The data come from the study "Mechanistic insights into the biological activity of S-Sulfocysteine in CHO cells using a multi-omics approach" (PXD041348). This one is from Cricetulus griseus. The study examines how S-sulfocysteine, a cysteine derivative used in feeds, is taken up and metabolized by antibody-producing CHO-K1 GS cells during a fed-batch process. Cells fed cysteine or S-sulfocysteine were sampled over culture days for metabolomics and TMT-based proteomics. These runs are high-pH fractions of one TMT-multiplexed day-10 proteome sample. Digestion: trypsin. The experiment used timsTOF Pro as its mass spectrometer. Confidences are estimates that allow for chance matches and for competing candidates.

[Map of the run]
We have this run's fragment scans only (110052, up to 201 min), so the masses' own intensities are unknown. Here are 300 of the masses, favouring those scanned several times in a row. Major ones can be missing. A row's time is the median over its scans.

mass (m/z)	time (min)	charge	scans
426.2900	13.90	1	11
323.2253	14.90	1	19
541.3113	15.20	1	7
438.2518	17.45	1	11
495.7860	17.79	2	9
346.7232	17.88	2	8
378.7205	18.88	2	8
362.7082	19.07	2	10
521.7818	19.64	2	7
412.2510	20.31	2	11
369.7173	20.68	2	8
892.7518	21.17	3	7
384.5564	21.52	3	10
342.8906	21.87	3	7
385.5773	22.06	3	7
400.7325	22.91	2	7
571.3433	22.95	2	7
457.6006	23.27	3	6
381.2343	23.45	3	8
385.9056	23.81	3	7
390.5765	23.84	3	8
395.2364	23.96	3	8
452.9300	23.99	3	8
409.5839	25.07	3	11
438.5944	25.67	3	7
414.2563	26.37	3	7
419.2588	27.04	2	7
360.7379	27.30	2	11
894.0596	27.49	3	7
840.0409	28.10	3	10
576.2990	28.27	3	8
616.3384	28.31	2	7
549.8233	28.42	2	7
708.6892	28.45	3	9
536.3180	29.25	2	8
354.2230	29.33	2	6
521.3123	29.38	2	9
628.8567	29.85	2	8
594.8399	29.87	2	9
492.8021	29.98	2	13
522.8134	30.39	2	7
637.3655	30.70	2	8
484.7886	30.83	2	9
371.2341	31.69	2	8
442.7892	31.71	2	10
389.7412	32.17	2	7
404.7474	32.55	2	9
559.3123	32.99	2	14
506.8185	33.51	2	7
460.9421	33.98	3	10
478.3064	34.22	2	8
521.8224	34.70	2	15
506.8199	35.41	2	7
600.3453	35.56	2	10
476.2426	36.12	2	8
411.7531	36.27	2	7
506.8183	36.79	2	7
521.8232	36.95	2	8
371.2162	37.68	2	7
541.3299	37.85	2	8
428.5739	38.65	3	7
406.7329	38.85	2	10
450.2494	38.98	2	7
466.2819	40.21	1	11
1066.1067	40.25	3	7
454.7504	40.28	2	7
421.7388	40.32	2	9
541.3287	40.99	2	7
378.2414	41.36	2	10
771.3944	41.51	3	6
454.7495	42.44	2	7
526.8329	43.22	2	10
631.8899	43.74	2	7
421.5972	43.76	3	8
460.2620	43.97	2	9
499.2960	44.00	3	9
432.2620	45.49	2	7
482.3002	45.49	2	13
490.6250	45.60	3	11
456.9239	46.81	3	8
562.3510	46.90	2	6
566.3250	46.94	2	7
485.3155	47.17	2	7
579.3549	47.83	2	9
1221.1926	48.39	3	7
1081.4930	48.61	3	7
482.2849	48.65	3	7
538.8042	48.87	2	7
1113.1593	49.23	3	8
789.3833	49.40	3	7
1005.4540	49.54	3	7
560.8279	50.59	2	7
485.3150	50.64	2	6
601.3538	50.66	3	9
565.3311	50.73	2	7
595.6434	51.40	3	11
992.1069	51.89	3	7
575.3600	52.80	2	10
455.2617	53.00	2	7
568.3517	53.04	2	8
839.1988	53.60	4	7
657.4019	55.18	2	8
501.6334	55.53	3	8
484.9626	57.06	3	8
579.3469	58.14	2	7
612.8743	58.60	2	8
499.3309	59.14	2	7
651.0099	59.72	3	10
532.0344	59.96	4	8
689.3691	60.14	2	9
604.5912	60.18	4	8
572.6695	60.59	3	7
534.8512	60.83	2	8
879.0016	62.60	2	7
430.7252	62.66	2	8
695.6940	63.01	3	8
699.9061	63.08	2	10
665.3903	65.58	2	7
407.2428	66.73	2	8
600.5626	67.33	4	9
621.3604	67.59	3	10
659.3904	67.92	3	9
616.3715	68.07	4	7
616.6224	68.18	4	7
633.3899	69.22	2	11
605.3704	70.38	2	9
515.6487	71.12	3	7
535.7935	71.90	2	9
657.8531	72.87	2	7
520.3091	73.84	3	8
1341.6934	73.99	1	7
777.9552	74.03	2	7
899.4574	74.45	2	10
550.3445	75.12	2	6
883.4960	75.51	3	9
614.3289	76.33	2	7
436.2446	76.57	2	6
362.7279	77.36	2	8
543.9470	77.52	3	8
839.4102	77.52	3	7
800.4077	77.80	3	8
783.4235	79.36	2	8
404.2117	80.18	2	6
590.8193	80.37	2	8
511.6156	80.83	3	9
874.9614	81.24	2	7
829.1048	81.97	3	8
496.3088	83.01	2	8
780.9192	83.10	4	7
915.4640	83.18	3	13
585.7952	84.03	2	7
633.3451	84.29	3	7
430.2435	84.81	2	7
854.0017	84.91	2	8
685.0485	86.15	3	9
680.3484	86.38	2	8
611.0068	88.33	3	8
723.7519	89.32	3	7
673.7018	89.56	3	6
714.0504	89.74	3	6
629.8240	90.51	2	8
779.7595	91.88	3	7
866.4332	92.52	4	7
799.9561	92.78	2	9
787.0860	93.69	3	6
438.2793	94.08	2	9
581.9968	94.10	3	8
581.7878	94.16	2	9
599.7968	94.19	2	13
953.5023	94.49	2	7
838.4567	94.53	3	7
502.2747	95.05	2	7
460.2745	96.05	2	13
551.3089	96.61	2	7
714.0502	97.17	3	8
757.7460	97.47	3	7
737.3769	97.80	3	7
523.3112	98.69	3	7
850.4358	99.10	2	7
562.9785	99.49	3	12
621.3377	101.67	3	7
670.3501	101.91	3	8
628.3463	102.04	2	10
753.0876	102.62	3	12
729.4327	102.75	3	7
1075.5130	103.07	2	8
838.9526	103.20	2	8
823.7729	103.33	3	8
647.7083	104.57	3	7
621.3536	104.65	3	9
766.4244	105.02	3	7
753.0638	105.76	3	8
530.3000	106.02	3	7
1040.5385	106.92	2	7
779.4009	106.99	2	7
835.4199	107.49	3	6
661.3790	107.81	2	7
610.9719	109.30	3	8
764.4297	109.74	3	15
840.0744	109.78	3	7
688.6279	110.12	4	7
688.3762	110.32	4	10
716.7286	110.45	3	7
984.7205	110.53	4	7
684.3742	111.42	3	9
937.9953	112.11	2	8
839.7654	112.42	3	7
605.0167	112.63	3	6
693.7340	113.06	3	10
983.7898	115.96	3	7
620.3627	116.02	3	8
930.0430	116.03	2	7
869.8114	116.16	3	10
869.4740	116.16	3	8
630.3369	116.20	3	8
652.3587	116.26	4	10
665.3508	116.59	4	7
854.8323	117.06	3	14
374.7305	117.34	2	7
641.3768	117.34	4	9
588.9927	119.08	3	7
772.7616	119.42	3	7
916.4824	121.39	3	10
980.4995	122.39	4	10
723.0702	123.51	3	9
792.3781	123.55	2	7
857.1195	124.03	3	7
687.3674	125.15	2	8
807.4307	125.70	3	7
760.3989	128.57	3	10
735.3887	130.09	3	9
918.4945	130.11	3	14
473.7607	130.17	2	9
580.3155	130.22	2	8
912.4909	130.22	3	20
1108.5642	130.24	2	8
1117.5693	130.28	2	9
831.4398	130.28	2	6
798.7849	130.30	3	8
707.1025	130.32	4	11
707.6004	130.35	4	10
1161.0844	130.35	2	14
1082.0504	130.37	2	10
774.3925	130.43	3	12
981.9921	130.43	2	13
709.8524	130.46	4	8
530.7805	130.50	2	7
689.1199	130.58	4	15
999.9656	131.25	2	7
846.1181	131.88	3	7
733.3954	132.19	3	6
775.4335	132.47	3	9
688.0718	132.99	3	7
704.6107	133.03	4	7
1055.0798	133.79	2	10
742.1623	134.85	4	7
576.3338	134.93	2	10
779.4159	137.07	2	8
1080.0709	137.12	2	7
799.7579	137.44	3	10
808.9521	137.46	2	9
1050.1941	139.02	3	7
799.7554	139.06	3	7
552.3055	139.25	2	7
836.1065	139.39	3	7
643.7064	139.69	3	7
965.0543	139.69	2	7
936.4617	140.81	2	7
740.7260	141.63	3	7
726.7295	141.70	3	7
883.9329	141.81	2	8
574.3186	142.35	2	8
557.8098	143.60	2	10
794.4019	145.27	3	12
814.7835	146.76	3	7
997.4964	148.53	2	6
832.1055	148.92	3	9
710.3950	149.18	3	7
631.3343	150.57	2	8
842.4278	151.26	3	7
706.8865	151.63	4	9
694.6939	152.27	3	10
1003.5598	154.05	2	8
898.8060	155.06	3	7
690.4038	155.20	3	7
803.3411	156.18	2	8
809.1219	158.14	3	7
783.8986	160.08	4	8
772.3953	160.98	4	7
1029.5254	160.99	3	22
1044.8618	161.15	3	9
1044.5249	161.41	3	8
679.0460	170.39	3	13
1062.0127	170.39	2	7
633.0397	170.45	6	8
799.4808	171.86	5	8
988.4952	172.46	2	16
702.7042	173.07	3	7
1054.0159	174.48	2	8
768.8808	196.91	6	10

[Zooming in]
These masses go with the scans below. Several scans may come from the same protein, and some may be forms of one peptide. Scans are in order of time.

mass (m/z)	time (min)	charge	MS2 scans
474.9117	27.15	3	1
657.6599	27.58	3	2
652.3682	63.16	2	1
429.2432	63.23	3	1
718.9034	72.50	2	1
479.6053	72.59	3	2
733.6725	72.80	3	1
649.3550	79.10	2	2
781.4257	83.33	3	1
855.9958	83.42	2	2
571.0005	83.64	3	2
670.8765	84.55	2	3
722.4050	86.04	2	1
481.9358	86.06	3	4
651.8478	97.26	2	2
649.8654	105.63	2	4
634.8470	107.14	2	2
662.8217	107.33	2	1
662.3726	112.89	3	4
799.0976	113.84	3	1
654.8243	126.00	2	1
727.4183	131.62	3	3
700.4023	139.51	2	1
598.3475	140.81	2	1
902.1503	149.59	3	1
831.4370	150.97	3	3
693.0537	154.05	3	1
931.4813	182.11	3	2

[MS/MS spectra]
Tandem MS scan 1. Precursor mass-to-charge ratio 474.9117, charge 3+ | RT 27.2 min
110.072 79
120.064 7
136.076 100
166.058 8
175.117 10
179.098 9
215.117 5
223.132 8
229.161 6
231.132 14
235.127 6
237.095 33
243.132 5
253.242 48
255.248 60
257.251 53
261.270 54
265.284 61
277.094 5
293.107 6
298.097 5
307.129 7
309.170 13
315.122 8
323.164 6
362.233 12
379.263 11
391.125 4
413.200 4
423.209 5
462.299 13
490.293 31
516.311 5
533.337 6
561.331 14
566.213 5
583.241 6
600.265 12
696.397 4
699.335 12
Interpretation: [TMTpro]-GQAYVC[Carbamidomethyl]HQR
Conf.: very strong
Alternative assignments: none
Identified fragments: 175.117 y1 +R; 600.265 y4 +C[Carbamidomethyl]HQ; 699.335 y5 +V; 362.233 b1 +[TMTpro]-G; 490.293 b2 +Q; 561.331 b3 +A; 423.209 y3-NH3; 583.241 y4-NH3; 462.299 a2; 533.337 a3; 110.072 immonium H; 136.076 immonium Y

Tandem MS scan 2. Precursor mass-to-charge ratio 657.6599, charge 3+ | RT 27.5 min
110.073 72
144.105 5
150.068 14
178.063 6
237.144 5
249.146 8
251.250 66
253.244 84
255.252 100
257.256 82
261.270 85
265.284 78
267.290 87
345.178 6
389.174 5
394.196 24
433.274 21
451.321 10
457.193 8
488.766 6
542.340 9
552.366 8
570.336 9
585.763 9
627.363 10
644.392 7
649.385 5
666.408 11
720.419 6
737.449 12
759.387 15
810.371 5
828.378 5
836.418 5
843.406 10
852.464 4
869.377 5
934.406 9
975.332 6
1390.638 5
Interpretation: [TMTpro]-QHGC[Carbamidomethyl]M[Oxidation]ANDANTK[TMTpro]
Conf.: very strong
Alternative assignments: none
Identified fragments: 451.321 y1 +K[TMTpro]; 552.366 y2 +T; 666.408 y3 +N; 737.449 y4 +A; 852.464 y5 +D; 433.274 b1 +[TMTpro]-Q; 570.336 b2 +H; 627.363 b3 +G; 394.196 b4 2+ +C[Carbamidomethyl]; 934.406 b5 +M[Oxidation]; 649.385 y3-NH3; 720.419 y4-NH3; 542.340 a2; 110.073 immonium H

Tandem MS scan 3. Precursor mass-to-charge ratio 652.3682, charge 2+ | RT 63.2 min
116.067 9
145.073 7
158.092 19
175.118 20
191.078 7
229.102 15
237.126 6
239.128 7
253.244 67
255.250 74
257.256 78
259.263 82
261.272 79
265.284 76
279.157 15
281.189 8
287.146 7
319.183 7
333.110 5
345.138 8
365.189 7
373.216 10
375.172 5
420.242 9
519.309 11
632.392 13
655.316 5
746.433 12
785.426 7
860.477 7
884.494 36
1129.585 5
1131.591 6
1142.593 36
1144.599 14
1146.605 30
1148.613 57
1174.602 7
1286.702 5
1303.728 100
Interpretation: [TMTpro]-DVLNNTAPR
Conf.: strong
Alternative assignments: none
Identified fragments: 175.118 y1 +R; 785.426 y7; 884.494 y8 +V; 420.242 b1 +[TMTpro]-D; 519.309 b2 +V; 632.392 b3 +L; 746.433 b4 +N; 860.477 b5 +N; 158.092 y1-NH3; 655.316 y6-NH3; 1303.728 precursor

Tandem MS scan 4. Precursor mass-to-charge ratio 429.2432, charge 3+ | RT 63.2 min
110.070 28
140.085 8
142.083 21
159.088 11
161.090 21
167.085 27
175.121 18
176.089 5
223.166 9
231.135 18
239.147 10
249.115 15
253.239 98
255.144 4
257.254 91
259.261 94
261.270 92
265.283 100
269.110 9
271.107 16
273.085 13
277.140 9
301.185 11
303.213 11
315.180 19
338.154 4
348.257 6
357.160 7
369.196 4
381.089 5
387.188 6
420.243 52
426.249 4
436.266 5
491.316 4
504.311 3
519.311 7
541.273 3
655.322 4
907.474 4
Interpretation: [TMTpro]-DVLNNT[Dehydrated]APR
Conf.: very weak
Alternative assignments: none
Identified fragments: 175.121 y1 +R; 426.249 y4 +T[Dehydrated]AP; 420.243 b1 +[TMTpro]-D; 519.311 b2 +V; 255.144 y2-NH3; 491.316 a2

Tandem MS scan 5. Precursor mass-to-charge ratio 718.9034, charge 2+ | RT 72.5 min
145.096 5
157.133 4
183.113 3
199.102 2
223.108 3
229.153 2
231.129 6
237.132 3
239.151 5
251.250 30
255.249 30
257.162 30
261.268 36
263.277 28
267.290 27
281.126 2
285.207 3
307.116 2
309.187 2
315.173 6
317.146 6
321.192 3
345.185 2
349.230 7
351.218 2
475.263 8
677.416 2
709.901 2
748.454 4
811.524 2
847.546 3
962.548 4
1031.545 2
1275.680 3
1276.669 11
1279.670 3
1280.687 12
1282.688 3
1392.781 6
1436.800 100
Interpretation: [TMTpro]-TALSAVDATQR
Conf.: strong
Alternative assignments: none
Identified fragments: 475.263 y4; 345.185 y6 2+ +VD; 1031.545 y10; 677.416 b4; 748.454 b5 +A; 962.548 b7 +VD; 709.901 precursor-H2O 2+; 1436.800 precursor

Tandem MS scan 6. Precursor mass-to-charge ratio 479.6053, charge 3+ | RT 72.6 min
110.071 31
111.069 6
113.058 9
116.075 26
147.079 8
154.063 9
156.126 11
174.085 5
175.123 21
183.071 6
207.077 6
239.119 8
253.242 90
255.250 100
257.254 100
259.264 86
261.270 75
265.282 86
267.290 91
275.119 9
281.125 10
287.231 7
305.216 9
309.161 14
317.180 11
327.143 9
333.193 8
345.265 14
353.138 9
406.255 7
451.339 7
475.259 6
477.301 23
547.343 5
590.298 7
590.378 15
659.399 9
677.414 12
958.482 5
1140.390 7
Interpretation: [TMTpro]-TALSAVDATQR
Conf.: strong
Alternative assignments: none
Identified fragments: 475.259 y4; 590.298 y5 +D; 406.255 b1 +[TMTpro]-T; 477.301 b2 +A; 590.378 b3 +L; 677.414 b4 +S; 659.399 b4-H2O

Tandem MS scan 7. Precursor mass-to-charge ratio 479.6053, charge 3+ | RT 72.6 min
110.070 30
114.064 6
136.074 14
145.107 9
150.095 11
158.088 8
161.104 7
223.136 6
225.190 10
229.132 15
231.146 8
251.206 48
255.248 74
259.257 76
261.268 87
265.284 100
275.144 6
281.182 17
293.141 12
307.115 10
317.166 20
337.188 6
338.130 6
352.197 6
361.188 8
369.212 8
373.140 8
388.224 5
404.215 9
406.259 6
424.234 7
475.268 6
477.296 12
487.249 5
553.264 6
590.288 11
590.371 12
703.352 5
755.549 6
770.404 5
The same precursor as scan 6 and at about the same time. The peaks in common include that scan's b1, b2, y4 and y5.
Interpretation: [TMTpro]-TALSAVDATQR
Conf.: strong
Alternative assignments: none
Identified fragments: 475.268 y4; 590.288 y5 +D; 406.259 b1 +[TMTpro]-T; 477.296 b2 +A; 229.132 y4-H2O 2+

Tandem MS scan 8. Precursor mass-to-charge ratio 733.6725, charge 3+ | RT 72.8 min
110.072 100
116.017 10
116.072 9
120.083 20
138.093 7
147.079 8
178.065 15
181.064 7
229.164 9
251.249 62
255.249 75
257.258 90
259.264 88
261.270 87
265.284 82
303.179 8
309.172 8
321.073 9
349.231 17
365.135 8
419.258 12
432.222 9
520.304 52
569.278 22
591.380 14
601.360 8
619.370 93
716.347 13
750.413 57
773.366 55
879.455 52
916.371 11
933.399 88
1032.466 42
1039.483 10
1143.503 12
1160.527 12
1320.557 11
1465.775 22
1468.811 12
Interpretation: [TMTpro]-NTVMEC[Carbamidomethyl]QVC[Carbamidomethyl]GFHEQR
Conf.: very strong
Alternative assignments: none
Identified fragments: 303.179 y2 +QR; 432.222 y3 +E; 569.278 y4 +H; 716.347 y5 +F; 773.366 y6 +G; 933.399 y7 +C[Carbamidomethyl]; 1032.466 y8 +V; 1160.527 y9 +Q; 1320.557 y10 +C[Carbamidomethyl]; 419.258 b1 +[TMTpro]-N; 520.304 b2 +T; 619.370 b3 +V; 750.413 b4 +M; 879.455 b5 +E; 1039.483 b6 +C[Carbamidomethyl]; 916.371 y7-NH3; 1143.503 y9-NH3; 601.360 b3-H2O; 591.380 a3; 110.072 immonium H; 120.083 immonium F

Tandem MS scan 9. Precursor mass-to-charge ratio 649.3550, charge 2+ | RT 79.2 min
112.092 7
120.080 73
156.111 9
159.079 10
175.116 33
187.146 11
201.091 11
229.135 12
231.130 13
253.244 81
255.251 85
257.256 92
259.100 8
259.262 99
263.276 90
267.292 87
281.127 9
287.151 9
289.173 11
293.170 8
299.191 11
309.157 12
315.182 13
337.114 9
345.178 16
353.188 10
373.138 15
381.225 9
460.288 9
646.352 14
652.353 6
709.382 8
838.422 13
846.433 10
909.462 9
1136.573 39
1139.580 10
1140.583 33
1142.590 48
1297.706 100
Interpretation: [TMTpro]-FAEGEATLR
Conf.: very strong
Alternative assignments: none
Identified fragments: 175.116 y1 +R; 460.288 y4 +ATL; 646.352 y6 +GE; 846.433 y8 +AE; 652.353 b3 +[TMTpro]-FAE; 709.382 b4 +G; 838.422 b5 +E; 909.462 b6 +A; 1297.706 precursor; 120.080 immonium F

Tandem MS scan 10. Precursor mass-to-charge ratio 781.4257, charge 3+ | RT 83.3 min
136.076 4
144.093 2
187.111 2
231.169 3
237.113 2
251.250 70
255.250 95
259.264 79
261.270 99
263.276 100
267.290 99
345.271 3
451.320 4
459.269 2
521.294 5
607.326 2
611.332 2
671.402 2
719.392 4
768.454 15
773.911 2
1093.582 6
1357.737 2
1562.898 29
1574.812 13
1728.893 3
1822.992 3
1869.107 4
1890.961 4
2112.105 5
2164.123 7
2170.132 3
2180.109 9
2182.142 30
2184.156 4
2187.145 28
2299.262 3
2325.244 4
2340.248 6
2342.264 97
Interpretation: [TMTpro]-TDFK[TMTpro]EESEPGYK[TMTpro]
Conf.: strong
Alternative assignments: none
Identified fragments: 451.320 y1 +K[TMTpro]; 671.402 y3 +GY; 768.454 y4 +P; 521.294 b2 +[TMTpro]-TD; 1574.812 b8; 1728.893 b10 +PG; 2342.264 precursor; 136.076 immonium Y

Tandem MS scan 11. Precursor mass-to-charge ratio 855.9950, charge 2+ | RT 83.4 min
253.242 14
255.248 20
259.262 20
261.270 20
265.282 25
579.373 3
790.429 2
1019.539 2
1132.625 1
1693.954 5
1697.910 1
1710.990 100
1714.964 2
Interpretation: [TMTpro]-ELQDSAAIQK[TMTpro]
Conf.: strong
Alternative assignments: none
Identified fragments: 579.373 y2 +QK[TMTpro]; 790.429 b4; 1019.539 b7 +SAA; 1132.625 b8 +I; 1710.990 precursor

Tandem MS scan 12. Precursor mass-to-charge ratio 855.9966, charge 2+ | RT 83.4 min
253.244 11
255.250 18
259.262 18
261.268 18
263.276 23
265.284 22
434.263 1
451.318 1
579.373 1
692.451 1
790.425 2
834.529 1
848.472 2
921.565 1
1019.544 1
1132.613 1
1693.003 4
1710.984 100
Same precursor as scan 11 and at about the same time. Recurring here: that scan's b4, b7, b8 and y2.
Interpretation: [TMTpro]-ELQDSAAIQK[TMTpro]
Conf.: strong
Alternative assignments: none
Identified fragments: 451.318 y1 +K[TMTpro]; 579.373 y2 +Q; 692.451 y3 +I; 834.529 y5 +AA; 921.565 y6 +S; 434.263 b1 +[TMTpro]-E; 790.425 b4 +LQD; 1019.544 b7 +SAA; 1132.613 b8 +I; 1710.984 precursor

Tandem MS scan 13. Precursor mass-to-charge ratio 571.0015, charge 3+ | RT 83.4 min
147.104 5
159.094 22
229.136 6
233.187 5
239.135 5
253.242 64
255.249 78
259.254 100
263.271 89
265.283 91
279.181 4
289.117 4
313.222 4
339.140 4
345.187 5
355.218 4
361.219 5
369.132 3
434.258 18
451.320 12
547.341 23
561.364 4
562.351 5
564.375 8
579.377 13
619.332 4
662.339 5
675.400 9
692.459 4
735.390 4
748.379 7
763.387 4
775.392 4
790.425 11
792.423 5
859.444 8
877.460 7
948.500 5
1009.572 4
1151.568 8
The same neutral mass as scan 12, at another charge and at about the same time. Shared peaks include that scan's b1, b4, y1, y2 and y3.
Interpretation: [TMTpro]-ELQDSAAIQK[TMTpro]
Conf.: very strong
Alternative assignments: none
Identified fragments: 451.320 y1 +K[TMTpro]; 579.377 y2 +Q; 692.459 y3 +I; 434.258 b1 +[TMTpro]-E; 547.341 b2 +L; 675.400 b3 +Q; 790.425 b4 +D; 877.460 b5 +S; 948.500 b6 +A; 561.364 y2-H2O; 562.351 y2-NH3; 859.444 b5-H2O

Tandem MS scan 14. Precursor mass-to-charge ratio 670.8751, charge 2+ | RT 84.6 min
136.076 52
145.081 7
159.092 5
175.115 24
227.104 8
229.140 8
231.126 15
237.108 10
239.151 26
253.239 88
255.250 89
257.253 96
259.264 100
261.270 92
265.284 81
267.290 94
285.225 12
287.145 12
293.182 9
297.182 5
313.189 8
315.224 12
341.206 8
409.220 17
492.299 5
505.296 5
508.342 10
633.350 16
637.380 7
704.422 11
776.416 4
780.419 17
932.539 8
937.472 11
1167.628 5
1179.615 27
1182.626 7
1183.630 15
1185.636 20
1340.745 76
Interpretation: [TMTpro]-VSGVGIDYAR
Conf.: strong
Alternative assignments: none
Identified fragments: 409.220 y3 +YAR; 937.472 y9; 704.422 b5; 932.539 b7 +ID; 1340.745 precursor; 136.076 immonium Y

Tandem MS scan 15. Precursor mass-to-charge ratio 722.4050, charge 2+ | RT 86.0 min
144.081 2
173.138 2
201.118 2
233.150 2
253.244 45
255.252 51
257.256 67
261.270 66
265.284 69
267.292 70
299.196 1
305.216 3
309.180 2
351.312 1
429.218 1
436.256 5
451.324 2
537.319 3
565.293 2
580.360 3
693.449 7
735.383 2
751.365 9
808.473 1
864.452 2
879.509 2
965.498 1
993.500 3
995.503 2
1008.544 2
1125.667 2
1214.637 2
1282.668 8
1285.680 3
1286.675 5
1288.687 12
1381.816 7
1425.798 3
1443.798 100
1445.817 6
Interpretation: [TMTpro]-MEADLEK[TMTpro]
Conf.: strong
Alternative assignments: none
Identified fragments: 451.324 y1 +K[TMTpro]; 580.360 y2 +E; 693.449 y3 +L; 808.473 y4 +D; 879.509 y5 +A; 1008.544 y6 +E; 436.256 b1 +[TMTpro]-M; 565.293 b2 +E; 751.365 b4 +AD; 864.452 b5 +L; 993.500 b6 +E; 965.498 a6; 1443.798 precursor; 305.216 whole tag

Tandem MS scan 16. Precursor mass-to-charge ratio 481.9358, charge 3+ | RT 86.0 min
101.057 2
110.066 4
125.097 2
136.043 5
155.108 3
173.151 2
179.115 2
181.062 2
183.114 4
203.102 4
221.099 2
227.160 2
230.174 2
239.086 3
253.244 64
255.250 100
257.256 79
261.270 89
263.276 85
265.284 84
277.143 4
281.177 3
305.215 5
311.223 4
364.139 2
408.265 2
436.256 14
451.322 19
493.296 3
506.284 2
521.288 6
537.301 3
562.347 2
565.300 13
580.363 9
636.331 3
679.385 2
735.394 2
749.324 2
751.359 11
The same neutral mass as scan 15, at another charge and at about the same time. Shared peaks include that scan's b1, b2, b4, y1 and y2.
Interpretation: [TMTpro]-MEADLEK[TMTpro]
Conf.: strong
Alternative assignments: none
Identified fragments: 451.322 y1 +K[TMTpro]; 580.363 y2 +E; 436.256 b1 +[TMTpro]-M; 565.300 b2 +E; 636.331 b3 +A; 751.359 b4 +D; 562.347 y2-H2O; 408.265 a1; 537.301 a2; 305.215 whole tag

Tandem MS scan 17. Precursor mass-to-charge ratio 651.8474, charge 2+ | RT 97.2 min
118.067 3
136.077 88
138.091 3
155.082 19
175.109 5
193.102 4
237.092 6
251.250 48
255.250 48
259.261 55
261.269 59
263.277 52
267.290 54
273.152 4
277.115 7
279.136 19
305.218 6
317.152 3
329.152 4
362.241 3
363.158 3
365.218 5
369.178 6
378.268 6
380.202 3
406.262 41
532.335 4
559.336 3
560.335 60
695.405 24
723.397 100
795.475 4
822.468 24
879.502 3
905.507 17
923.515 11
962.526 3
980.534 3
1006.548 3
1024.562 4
Interpretation: [TMTpro]-TPGYVTTPY
Conf.: very strong
Alternative assignments: none
Identified fragments: 279.136 y2 +PY; 406.262 b1 +[TMTpro]-T; 560.335 b3 +PG; 723.397 b4 +Y; 822.468 b5 +V; 923.515 b6 +T; 1024.562 b7 +T; 905.507 b6-H2O; 1006.548 b7-H2O; 378.268 a1; 695.405 a4; 155.082 internal PG; 136.077 immonium Y

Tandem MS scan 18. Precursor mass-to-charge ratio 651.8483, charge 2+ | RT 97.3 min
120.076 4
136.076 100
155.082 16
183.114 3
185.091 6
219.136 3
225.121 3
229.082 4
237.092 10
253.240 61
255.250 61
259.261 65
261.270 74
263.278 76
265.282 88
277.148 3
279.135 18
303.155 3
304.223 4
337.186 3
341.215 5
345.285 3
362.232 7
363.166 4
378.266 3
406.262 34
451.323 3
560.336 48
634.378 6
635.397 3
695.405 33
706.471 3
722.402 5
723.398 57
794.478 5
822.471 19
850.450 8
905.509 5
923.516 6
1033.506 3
The same precursor as scan 17 and at about the same time. Recurring here: scan 17's b1, b3, b4, b5, b6 and y2.
Interpretation: [TMTpro]-TPGYVTTPY
Conf.: very strong
Alternative assignments: none
Identified fragments: 279.135 y2 +PY; 406.262 b1 +[TMTpro]-T; 560.336 b3 +PG; 723.398 b4 +Y; 822.471 b5 +V; 923.516 b6 +T; 905.509 b6-H2O; 378.266 a1; 695.405 a4; 794.478 a5; 136.076 immonium Y

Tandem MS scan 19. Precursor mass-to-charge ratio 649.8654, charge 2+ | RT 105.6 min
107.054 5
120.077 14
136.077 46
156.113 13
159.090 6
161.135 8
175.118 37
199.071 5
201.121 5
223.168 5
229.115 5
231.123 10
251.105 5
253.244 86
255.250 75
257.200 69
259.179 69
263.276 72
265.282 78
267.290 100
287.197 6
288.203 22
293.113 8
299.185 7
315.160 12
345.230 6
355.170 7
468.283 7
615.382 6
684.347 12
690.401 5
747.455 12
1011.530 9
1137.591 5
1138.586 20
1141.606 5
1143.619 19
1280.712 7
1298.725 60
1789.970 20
Interpretation: [TMTpro]-YSEVLDLR
Conf.: strong
Alternative assignments: none
Identified fragments: 175.118 y1 +R; 288.203 y2 +L; 615.382 y5 +VLD; 468.283 b1 +[TMTpro]-Y; 684.347 b3 +SE; 1011.530 b6 +VLD; 299.185 y5-H2O 2+; 1298.725 precursor; 136.077 immonium Y

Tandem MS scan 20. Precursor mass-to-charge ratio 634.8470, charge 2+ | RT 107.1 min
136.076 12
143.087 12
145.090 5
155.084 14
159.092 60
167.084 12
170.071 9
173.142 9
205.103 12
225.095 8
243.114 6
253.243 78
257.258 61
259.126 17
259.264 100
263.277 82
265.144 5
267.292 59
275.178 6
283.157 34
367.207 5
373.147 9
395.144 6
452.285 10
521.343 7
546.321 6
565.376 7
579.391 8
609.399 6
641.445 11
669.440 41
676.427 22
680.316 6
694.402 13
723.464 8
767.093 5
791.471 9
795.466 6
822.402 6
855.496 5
Interpretation: not identified

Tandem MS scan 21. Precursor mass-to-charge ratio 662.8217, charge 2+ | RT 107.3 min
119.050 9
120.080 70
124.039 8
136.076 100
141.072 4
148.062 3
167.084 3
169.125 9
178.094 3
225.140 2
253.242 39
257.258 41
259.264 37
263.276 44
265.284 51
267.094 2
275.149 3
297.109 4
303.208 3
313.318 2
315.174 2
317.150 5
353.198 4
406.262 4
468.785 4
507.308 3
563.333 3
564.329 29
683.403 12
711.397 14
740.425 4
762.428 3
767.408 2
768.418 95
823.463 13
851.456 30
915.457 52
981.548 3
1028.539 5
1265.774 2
Interpretation: [TMTpro]-TTGFGM[Oxidation]IYD
Conf.: very strong
Alternative assignments: none
Identified fragments: 297.109 y2 +YD; 406.262 b1 +[TMTpro]-T; 507.308 b2 +T; 564.329 b3 +G; 711.397 b4 +F; 768.418 b5 +G; 915.457 b6 +M[Oxidation]; 1028.539 b7 +I; 851.456 b6-CH4SO; 683.403 a4; 740.425 a5; 120.080 immonium F; 136.076 immonium Y

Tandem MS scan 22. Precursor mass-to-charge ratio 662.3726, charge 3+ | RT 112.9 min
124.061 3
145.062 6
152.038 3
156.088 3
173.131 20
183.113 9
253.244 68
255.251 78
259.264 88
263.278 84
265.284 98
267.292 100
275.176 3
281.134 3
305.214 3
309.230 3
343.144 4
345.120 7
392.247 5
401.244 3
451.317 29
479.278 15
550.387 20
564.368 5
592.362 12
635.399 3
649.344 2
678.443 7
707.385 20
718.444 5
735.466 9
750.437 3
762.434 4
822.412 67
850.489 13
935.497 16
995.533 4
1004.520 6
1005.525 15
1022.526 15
Interpretation: [TMTpro]-SSLDDLSIDGQVK[TMTpro]
Conf.: very strong
Alternative assignments: none
Identified fragments: 451.317 y1 +K[TMTpro]; 550.387 y2 +V; 678.443 y3 +Q; 735.466 y4 +G; 850.489 y5 +D; 392.247 b1 +[TMTpro]-S; 479.278 b2 +S; 592.362 b3 +L; 707.385 b4 +D; 822.412 b5 +D; 935.497 b6 +L; 1022.526 b7 +S; 718.444 y4-NH3; 1004.520 b7-H2O; 564.368 a3; 305.214 whole tag

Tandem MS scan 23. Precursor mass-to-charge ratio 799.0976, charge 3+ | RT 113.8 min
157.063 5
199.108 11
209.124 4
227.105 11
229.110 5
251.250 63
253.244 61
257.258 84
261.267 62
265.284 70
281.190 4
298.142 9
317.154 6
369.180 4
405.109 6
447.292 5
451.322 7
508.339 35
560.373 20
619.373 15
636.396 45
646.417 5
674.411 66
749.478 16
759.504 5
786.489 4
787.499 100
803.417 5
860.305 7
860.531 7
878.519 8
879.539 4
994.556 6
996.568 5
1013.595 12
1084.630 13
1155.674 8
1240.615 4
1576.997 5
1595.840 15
Interpretation: [TMTpro]-AALNLPEAASC[Carbamidomethyl]DEIQGK[TMTpro]
Conf.: very strong
Alternative assignments: none
Identified fragments: 451.322 y1 +K[TMTpro]; 508.339 y2 +G; 636.396 y3 +Q; 749.478 y4 +I; 878.519 y5 +E; 1240.615 y8 +SC[Carbamidomethyl]D; 447.292 b2 +[TMTpro]-AA; 560.373 b3 +L; 674.411 b4 +N; 787.499 b5 +L; 1013.595 b7 +PE; 1084.630 b8 +A; 1155.674 b9 +A; 619.373 y3-NH3; 860.531 y5-H2O; 996.568 b7-NH3; 646.417 a4; 759.504 a5; 298.142 internal PEA; 405.109 internal C[Carbamidomethyl]DE

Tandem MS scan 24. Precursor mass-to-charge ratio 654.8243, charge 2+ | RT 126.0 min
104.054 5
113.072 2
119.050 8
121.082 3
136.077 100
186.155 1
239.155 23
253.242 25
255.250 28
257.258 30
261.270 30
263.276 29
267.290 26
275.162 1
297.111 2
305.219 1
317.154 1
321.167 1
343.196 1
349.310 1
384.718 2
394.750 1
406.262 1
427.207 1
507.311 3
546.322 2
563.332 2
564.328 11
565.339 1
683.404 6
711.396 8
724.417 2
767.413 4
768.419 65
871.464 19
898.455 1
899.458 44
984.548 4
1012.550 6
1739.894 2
Compared with scan 21, the neutral mass is about 15.99 Da lighter. Shared peaks include that scan's b1, b2, b3, b4, b5 and y2. Moved by the same mass: scan 21's b6 to 899.458, b7 to 1012.550.
Interpretation: [TMTpro]-TTGFGMIYD
Conf.: very strong
Alternative assignments: none
Identified fragments: 297.111 y2 +YD; 406.262 b1 +[TMTpro]-T; 507.311 b2 +T; 564.328 b3 +G; 711.396 b4 +F; 768.419 b5 +G; 899.458 b6 +M; 1012.550 b7 +I; 546.322 b3-H2O; 683.404 a4; 871.464 a6; 984.548 a7; 104.054 immonium M; 136.077 immonium Y

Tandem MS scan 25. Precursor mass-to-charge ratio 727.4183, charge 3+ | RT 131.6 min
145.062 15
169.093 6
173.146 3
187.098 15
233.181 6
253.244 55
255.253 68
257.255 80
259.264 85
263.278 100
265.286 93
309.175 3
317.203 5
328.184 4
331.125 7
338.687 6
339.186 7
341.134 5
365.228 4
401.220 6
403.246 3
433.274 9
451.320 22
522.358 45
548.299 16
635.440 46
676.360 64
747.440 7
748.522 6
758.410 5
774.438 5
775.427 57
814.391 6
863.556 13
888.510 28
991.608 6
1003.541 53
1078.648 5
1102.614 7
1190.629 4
Interpretation: [TMTpro]-QDQVLDVSGADILAK[TMTpro]
Conf.: very strong
Alternative assignments: none
Identified fragments: 451.320 y1 +K[TMTpro]; 522.358 y2 +A; 635.440 y3 +L; 748.522 y4 +I; 863.556 y5 +D; 991.608 y7 +GA; 1078.648 y8 +S; 433.274 b1 +[TMTpro]-Q; 548.299 b2 +D; 676.360 b3 +Q; 775.427 b4 +V; 888.510 b5 +L; 1003.541 b6 +D; 1102.614 b7 +V; 758.410 b4-NH3; 331.125 internal SGAD

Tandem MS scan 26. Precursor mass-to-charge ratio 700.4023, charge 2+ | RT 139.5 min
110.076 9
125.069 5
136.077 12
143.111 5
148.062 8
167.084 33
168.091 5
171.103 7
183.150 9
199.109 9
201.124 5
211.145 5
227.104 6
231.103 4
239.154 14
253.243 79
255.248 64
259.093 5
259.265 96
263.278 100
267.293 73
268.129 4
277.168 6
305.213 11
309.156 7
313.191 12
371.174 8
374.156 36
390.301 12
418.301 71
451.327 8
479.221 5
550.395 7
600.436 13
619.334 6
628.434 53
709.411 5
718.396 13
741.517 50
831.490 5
Interpretation: [TMTpro]-IPLIPSTPEE
Conf.: very strong
Alternative assignments: none
Identified fragments: 148.062 y1 +E; 374.156 y3 +PE; 418.301 b1 +[TMTpro]-I; 628.434 b3 +PL; 741.517 b4 +I; 259.093 y2-H2O; 390.301 a1; 600.436 a3; 305.213 whole tag

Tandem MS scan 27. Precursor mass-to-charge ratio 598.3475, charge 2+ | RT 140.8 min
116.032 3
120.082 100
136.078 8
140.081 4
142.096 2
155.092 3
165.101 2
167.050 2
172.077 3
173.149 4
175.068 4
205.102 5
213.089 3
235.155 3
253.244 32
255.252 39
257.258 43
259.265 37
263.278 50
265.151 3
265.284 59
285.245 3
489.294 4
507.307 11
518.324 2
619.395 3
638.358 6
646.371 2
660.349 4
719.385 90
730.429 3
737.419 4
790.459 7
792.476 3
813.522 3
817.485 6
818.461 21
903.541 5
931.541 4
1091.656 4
Interpretation: [TMTpro]-TTPDVIFV
Conf.: strong
Alternative assignments: none
Identified fragments: 265.151 y2 +FV; 507.307 b2 +[TMTpro]-TT; 719.385 b4 +PD; 818.461 b5 +V; 931.541 b6 +I; 489.294 b2-H2O; 790.459 a5; 903.541 a6; 120.082 immonium F

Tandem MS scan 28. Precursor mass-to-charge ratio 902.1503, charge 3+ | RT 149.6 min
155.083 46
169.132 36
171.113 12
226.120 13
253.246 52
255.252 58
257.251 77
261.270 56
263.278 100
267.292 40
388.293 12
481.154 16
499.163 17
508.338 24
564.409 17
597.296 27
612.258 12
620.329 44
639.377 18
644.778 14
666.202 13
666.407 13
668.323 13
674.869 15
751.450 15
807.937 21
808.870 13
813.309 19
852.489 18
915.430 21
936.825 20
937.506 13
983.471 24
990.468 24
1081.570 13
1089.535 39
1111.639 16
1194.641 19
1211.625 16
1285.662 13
Interpretation: [TMTpro]-DAEPSEGVPVAPGIEEALMGK[TMTpro]
Conf.: strong
Alternative assignments: none
Identified fragments: 508.338 y2 +GK[TMTpro]; 639.377 y3 +M; 1081.570 y7; 674.869 y10 2+ +PGI; 620.329 b3 +[TMTpro]-DAE; 990.468 b7; 1089.535 b8 +V; 1285.662 b10 +PV; 915.430 b6-H2O

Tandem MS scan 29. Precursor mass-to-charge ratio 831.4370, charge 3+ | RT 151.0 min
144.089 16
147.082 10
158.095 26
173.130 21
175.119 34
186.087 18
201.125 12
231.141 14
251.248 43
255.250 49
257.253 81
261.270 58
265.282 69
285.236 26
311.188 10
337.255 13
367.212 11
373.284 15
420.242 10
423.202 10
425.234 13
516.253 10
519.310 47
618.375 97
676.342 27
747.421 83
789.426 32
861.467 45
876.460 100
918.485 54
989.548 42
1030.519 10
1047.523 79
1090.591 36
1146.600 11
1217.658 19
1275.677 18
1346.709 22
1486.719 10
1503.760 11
Interpretation: [TMTpro]-DVVENGEVAGQTLSLMEQLR
Conf.: very strong
Alternative assignments: none
Identified fragments: 175.119 y1 +R; 676.342 y5; 789.426 y6 +L; 876.460 y7 +S; 989.548 y8 +L; 1090.591 y9 +T; 1275.677 y11 +GQ; 1346.709 y12 +A; 420.242 b1 +[TMTpro]-D; 519.310 b2 +V; 618.375 b3 +V; 747.421 b4 +E; 861.467 b5 +N; 918.485 b6 +G; 1047.523 b7 +E; 1146.600 b8 +V; 1503.760 b12; 158.095 y1-NH3; 1486.719 b12-NH3; 173.130 internal LS-CO; 186.087 internal GQ; 201.125 internal LS

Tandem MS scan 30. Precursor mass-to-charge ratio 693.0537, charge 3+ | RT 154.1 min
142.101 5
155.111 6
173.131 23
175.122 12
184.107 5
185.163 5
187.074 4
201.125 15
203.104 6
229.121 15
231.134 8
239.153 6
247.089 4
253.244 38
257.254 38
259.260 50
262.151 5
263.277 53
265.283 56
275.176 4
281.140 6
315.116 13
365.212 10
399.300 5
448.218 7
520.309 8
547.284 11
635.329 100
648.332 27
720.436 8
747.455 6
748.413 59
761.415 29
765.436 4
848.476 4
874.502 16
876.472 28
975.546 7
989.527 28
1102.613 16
Interpretation: [TMTpro]-SQDLQVIDLLTVGESR
Conf.: very strong
Alternative assignments: none
Identified fragments: 175.122 y1 +R; 262.151 y2 +S; 448.218 y4 +GE; 547.284 y5 +V; 648.332 y6 +T; 761.415 y7 +L; 874.502 y8 +L; 989.527 y9 +D; 1102.613 y10 +I; 520.309 b2 +[TMTpro]-SQ; 635.329 b3 +D; 748.413 b4 +L; 876.472 b5 +Q; 975.546 b6 +V; 848.476 a5; 201.125 internal TV

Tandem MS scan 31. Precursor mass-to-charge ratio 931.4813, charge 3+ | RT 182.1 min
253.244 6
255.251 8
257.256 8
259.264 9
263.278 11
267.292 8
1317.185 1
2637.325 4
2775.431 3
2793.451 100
Interpretation: none found

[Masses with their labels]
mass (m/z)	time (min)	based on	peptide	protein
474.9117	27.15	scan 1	[TMTpro]-GQAYVC[Carbamidomethyl]HQR	Glutamine--tRNA ligase (A0A061I7C5)
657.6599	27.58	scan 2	[TMTpro]-QHGC[Carbamidomethyl]M[Oxidation]ANDANTK[TMTpro]	Arfgap2
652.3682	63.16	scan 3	[TMTpro]-DVLNNTAPR	Glutamine--tRNA ligase (A0A061I7C5)
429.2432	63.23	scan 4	[TMTpro]-DVLNNT[Dehydrated]APR (only a guess)	Glutamine--tRNA ligase (A0A061I7C5), if the peptide is right
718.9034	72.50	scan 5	[TMTpro]-TALSAVDATQR	Polr1a
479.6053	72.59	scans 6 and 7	[TMTpro]-TALSAVDATQR	Polr1a
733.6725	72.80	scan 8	[TMTpro]-NTVMEC[Carbamidomethyl]QVC[Carbamidomethyl]GFHEQR	Thbs3
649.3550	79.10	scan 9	[TMTpro]-FAEGEATLR	Glutamine--tRNA ligase (A0A061I7C5)
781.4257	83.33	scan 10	[TMTpro]-TDFK[TMTpro]EESEPGYK[TMTpro]	Glutamine--tRNA ligase (A0A061I7C5)
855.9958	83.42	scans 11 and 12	[TMTpro]-ELQDSAAIQK[TMTpro]	Abhd6
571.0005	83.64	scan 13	[TMTpro]-ELQDSAAIQK[TMTpro]	Abhd6
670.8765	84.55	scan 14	[TMTpro]-VSGVGIDYAR	Thbs3
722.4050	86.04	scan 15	[TMTpro]-MEADLEK[TMTpro]	Glutamine--tRNA ligase (A0A061I7C5)
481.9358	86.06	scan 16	[TMTpro]-MEADLEK[TMTpro]	Glutamine--tRNA ligase (A0A061I7C5)
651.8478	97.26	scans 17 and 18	[TMTpro]-TPGYVTTPY	Glutamine--tRNA ligase (A0A061I7C5)
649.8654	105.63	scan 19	[TMTpro]-YSEVLDLR	Polr1a
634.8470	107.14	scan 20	unassigned	-
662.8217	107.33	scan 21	[TMTpro]-TTGFGM[Oxidation]IYD	Rps24
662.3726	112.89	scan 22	[TMTpro]-SSLDDLSIDGQVK[TMTpro]	Abhd6
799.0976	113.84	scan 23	[TMTpro]-AALNLPEAASC[Carbamidomethyl]DEIQGK[TMTpro]	Polr1a
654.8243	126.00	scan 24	[TMTpro]-TTGFGMIYD	Rps24
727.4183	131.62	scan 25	[TMTpro]-QDQVLDVSGADILAK[TMTpro]	Abhd6
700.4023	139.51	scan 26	[TMTpro]-IPLIPSTPEE	Abhd6
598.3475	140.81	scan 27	[TMTpro]-TTPDVIFV	Rps24
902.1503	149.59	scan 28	[TMTpro]-DAEPSEGVPVAPGIEEALMGK[TMTpro]	Polr1a
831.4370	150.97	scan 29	[TMTpro]-DVVENGEVAGQTLSLMEQLR	Glutamine--tRNA ligase (A0A061I7C5)
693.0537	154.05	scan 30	[TMTpro]-SQDLQVIDLLTVGESR	Thbs3
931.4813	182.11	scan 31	unassigned	-

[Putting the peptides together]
- Scans 1, 3, 9, 10, 15, 16, 17, 18 and 29: 7 peptides of Glutamine--tRNA ligase (H671_4g13282, A0A061I7C5). These scans cover residues 200-206, 225-244, 259-267, 386-394, 428-436, 592-600 and 650-661 of its 808 residues. Scan 4 may belong here too.
- Scans 5, 6, 7, 19, 23 and 28: 4 peptides of DNA-directed RNA polymerase subunit (Polr1a, A0A9J7GIK1). These scans cover residues 239-259, 512-522, 836-852 and 1589-1596 of its 1718 residues.
- Scans 8, 14 and 30: 3 peptides of Thrombospondin-3 (Thbs3, G3HC49). These scans cover residues 22-37, 261-275 and 353-362 of its 956 residues.
- Scans 11, 12, 13, 22, 25 and 26: 4 peptides of Monoacylglycerol lipase ABHD6 (Abhd6, A0A9J7F095). These scans cover residues 166-178, 242-261 and 329-343 of its 389 residues.
- Scans 21, 24 and 27: 2 peptides of 40S ribosomal protein S24 (Rps24, A0A3L7IM36). These scans cover residues 50-57 and 69-77 of its 133 residues.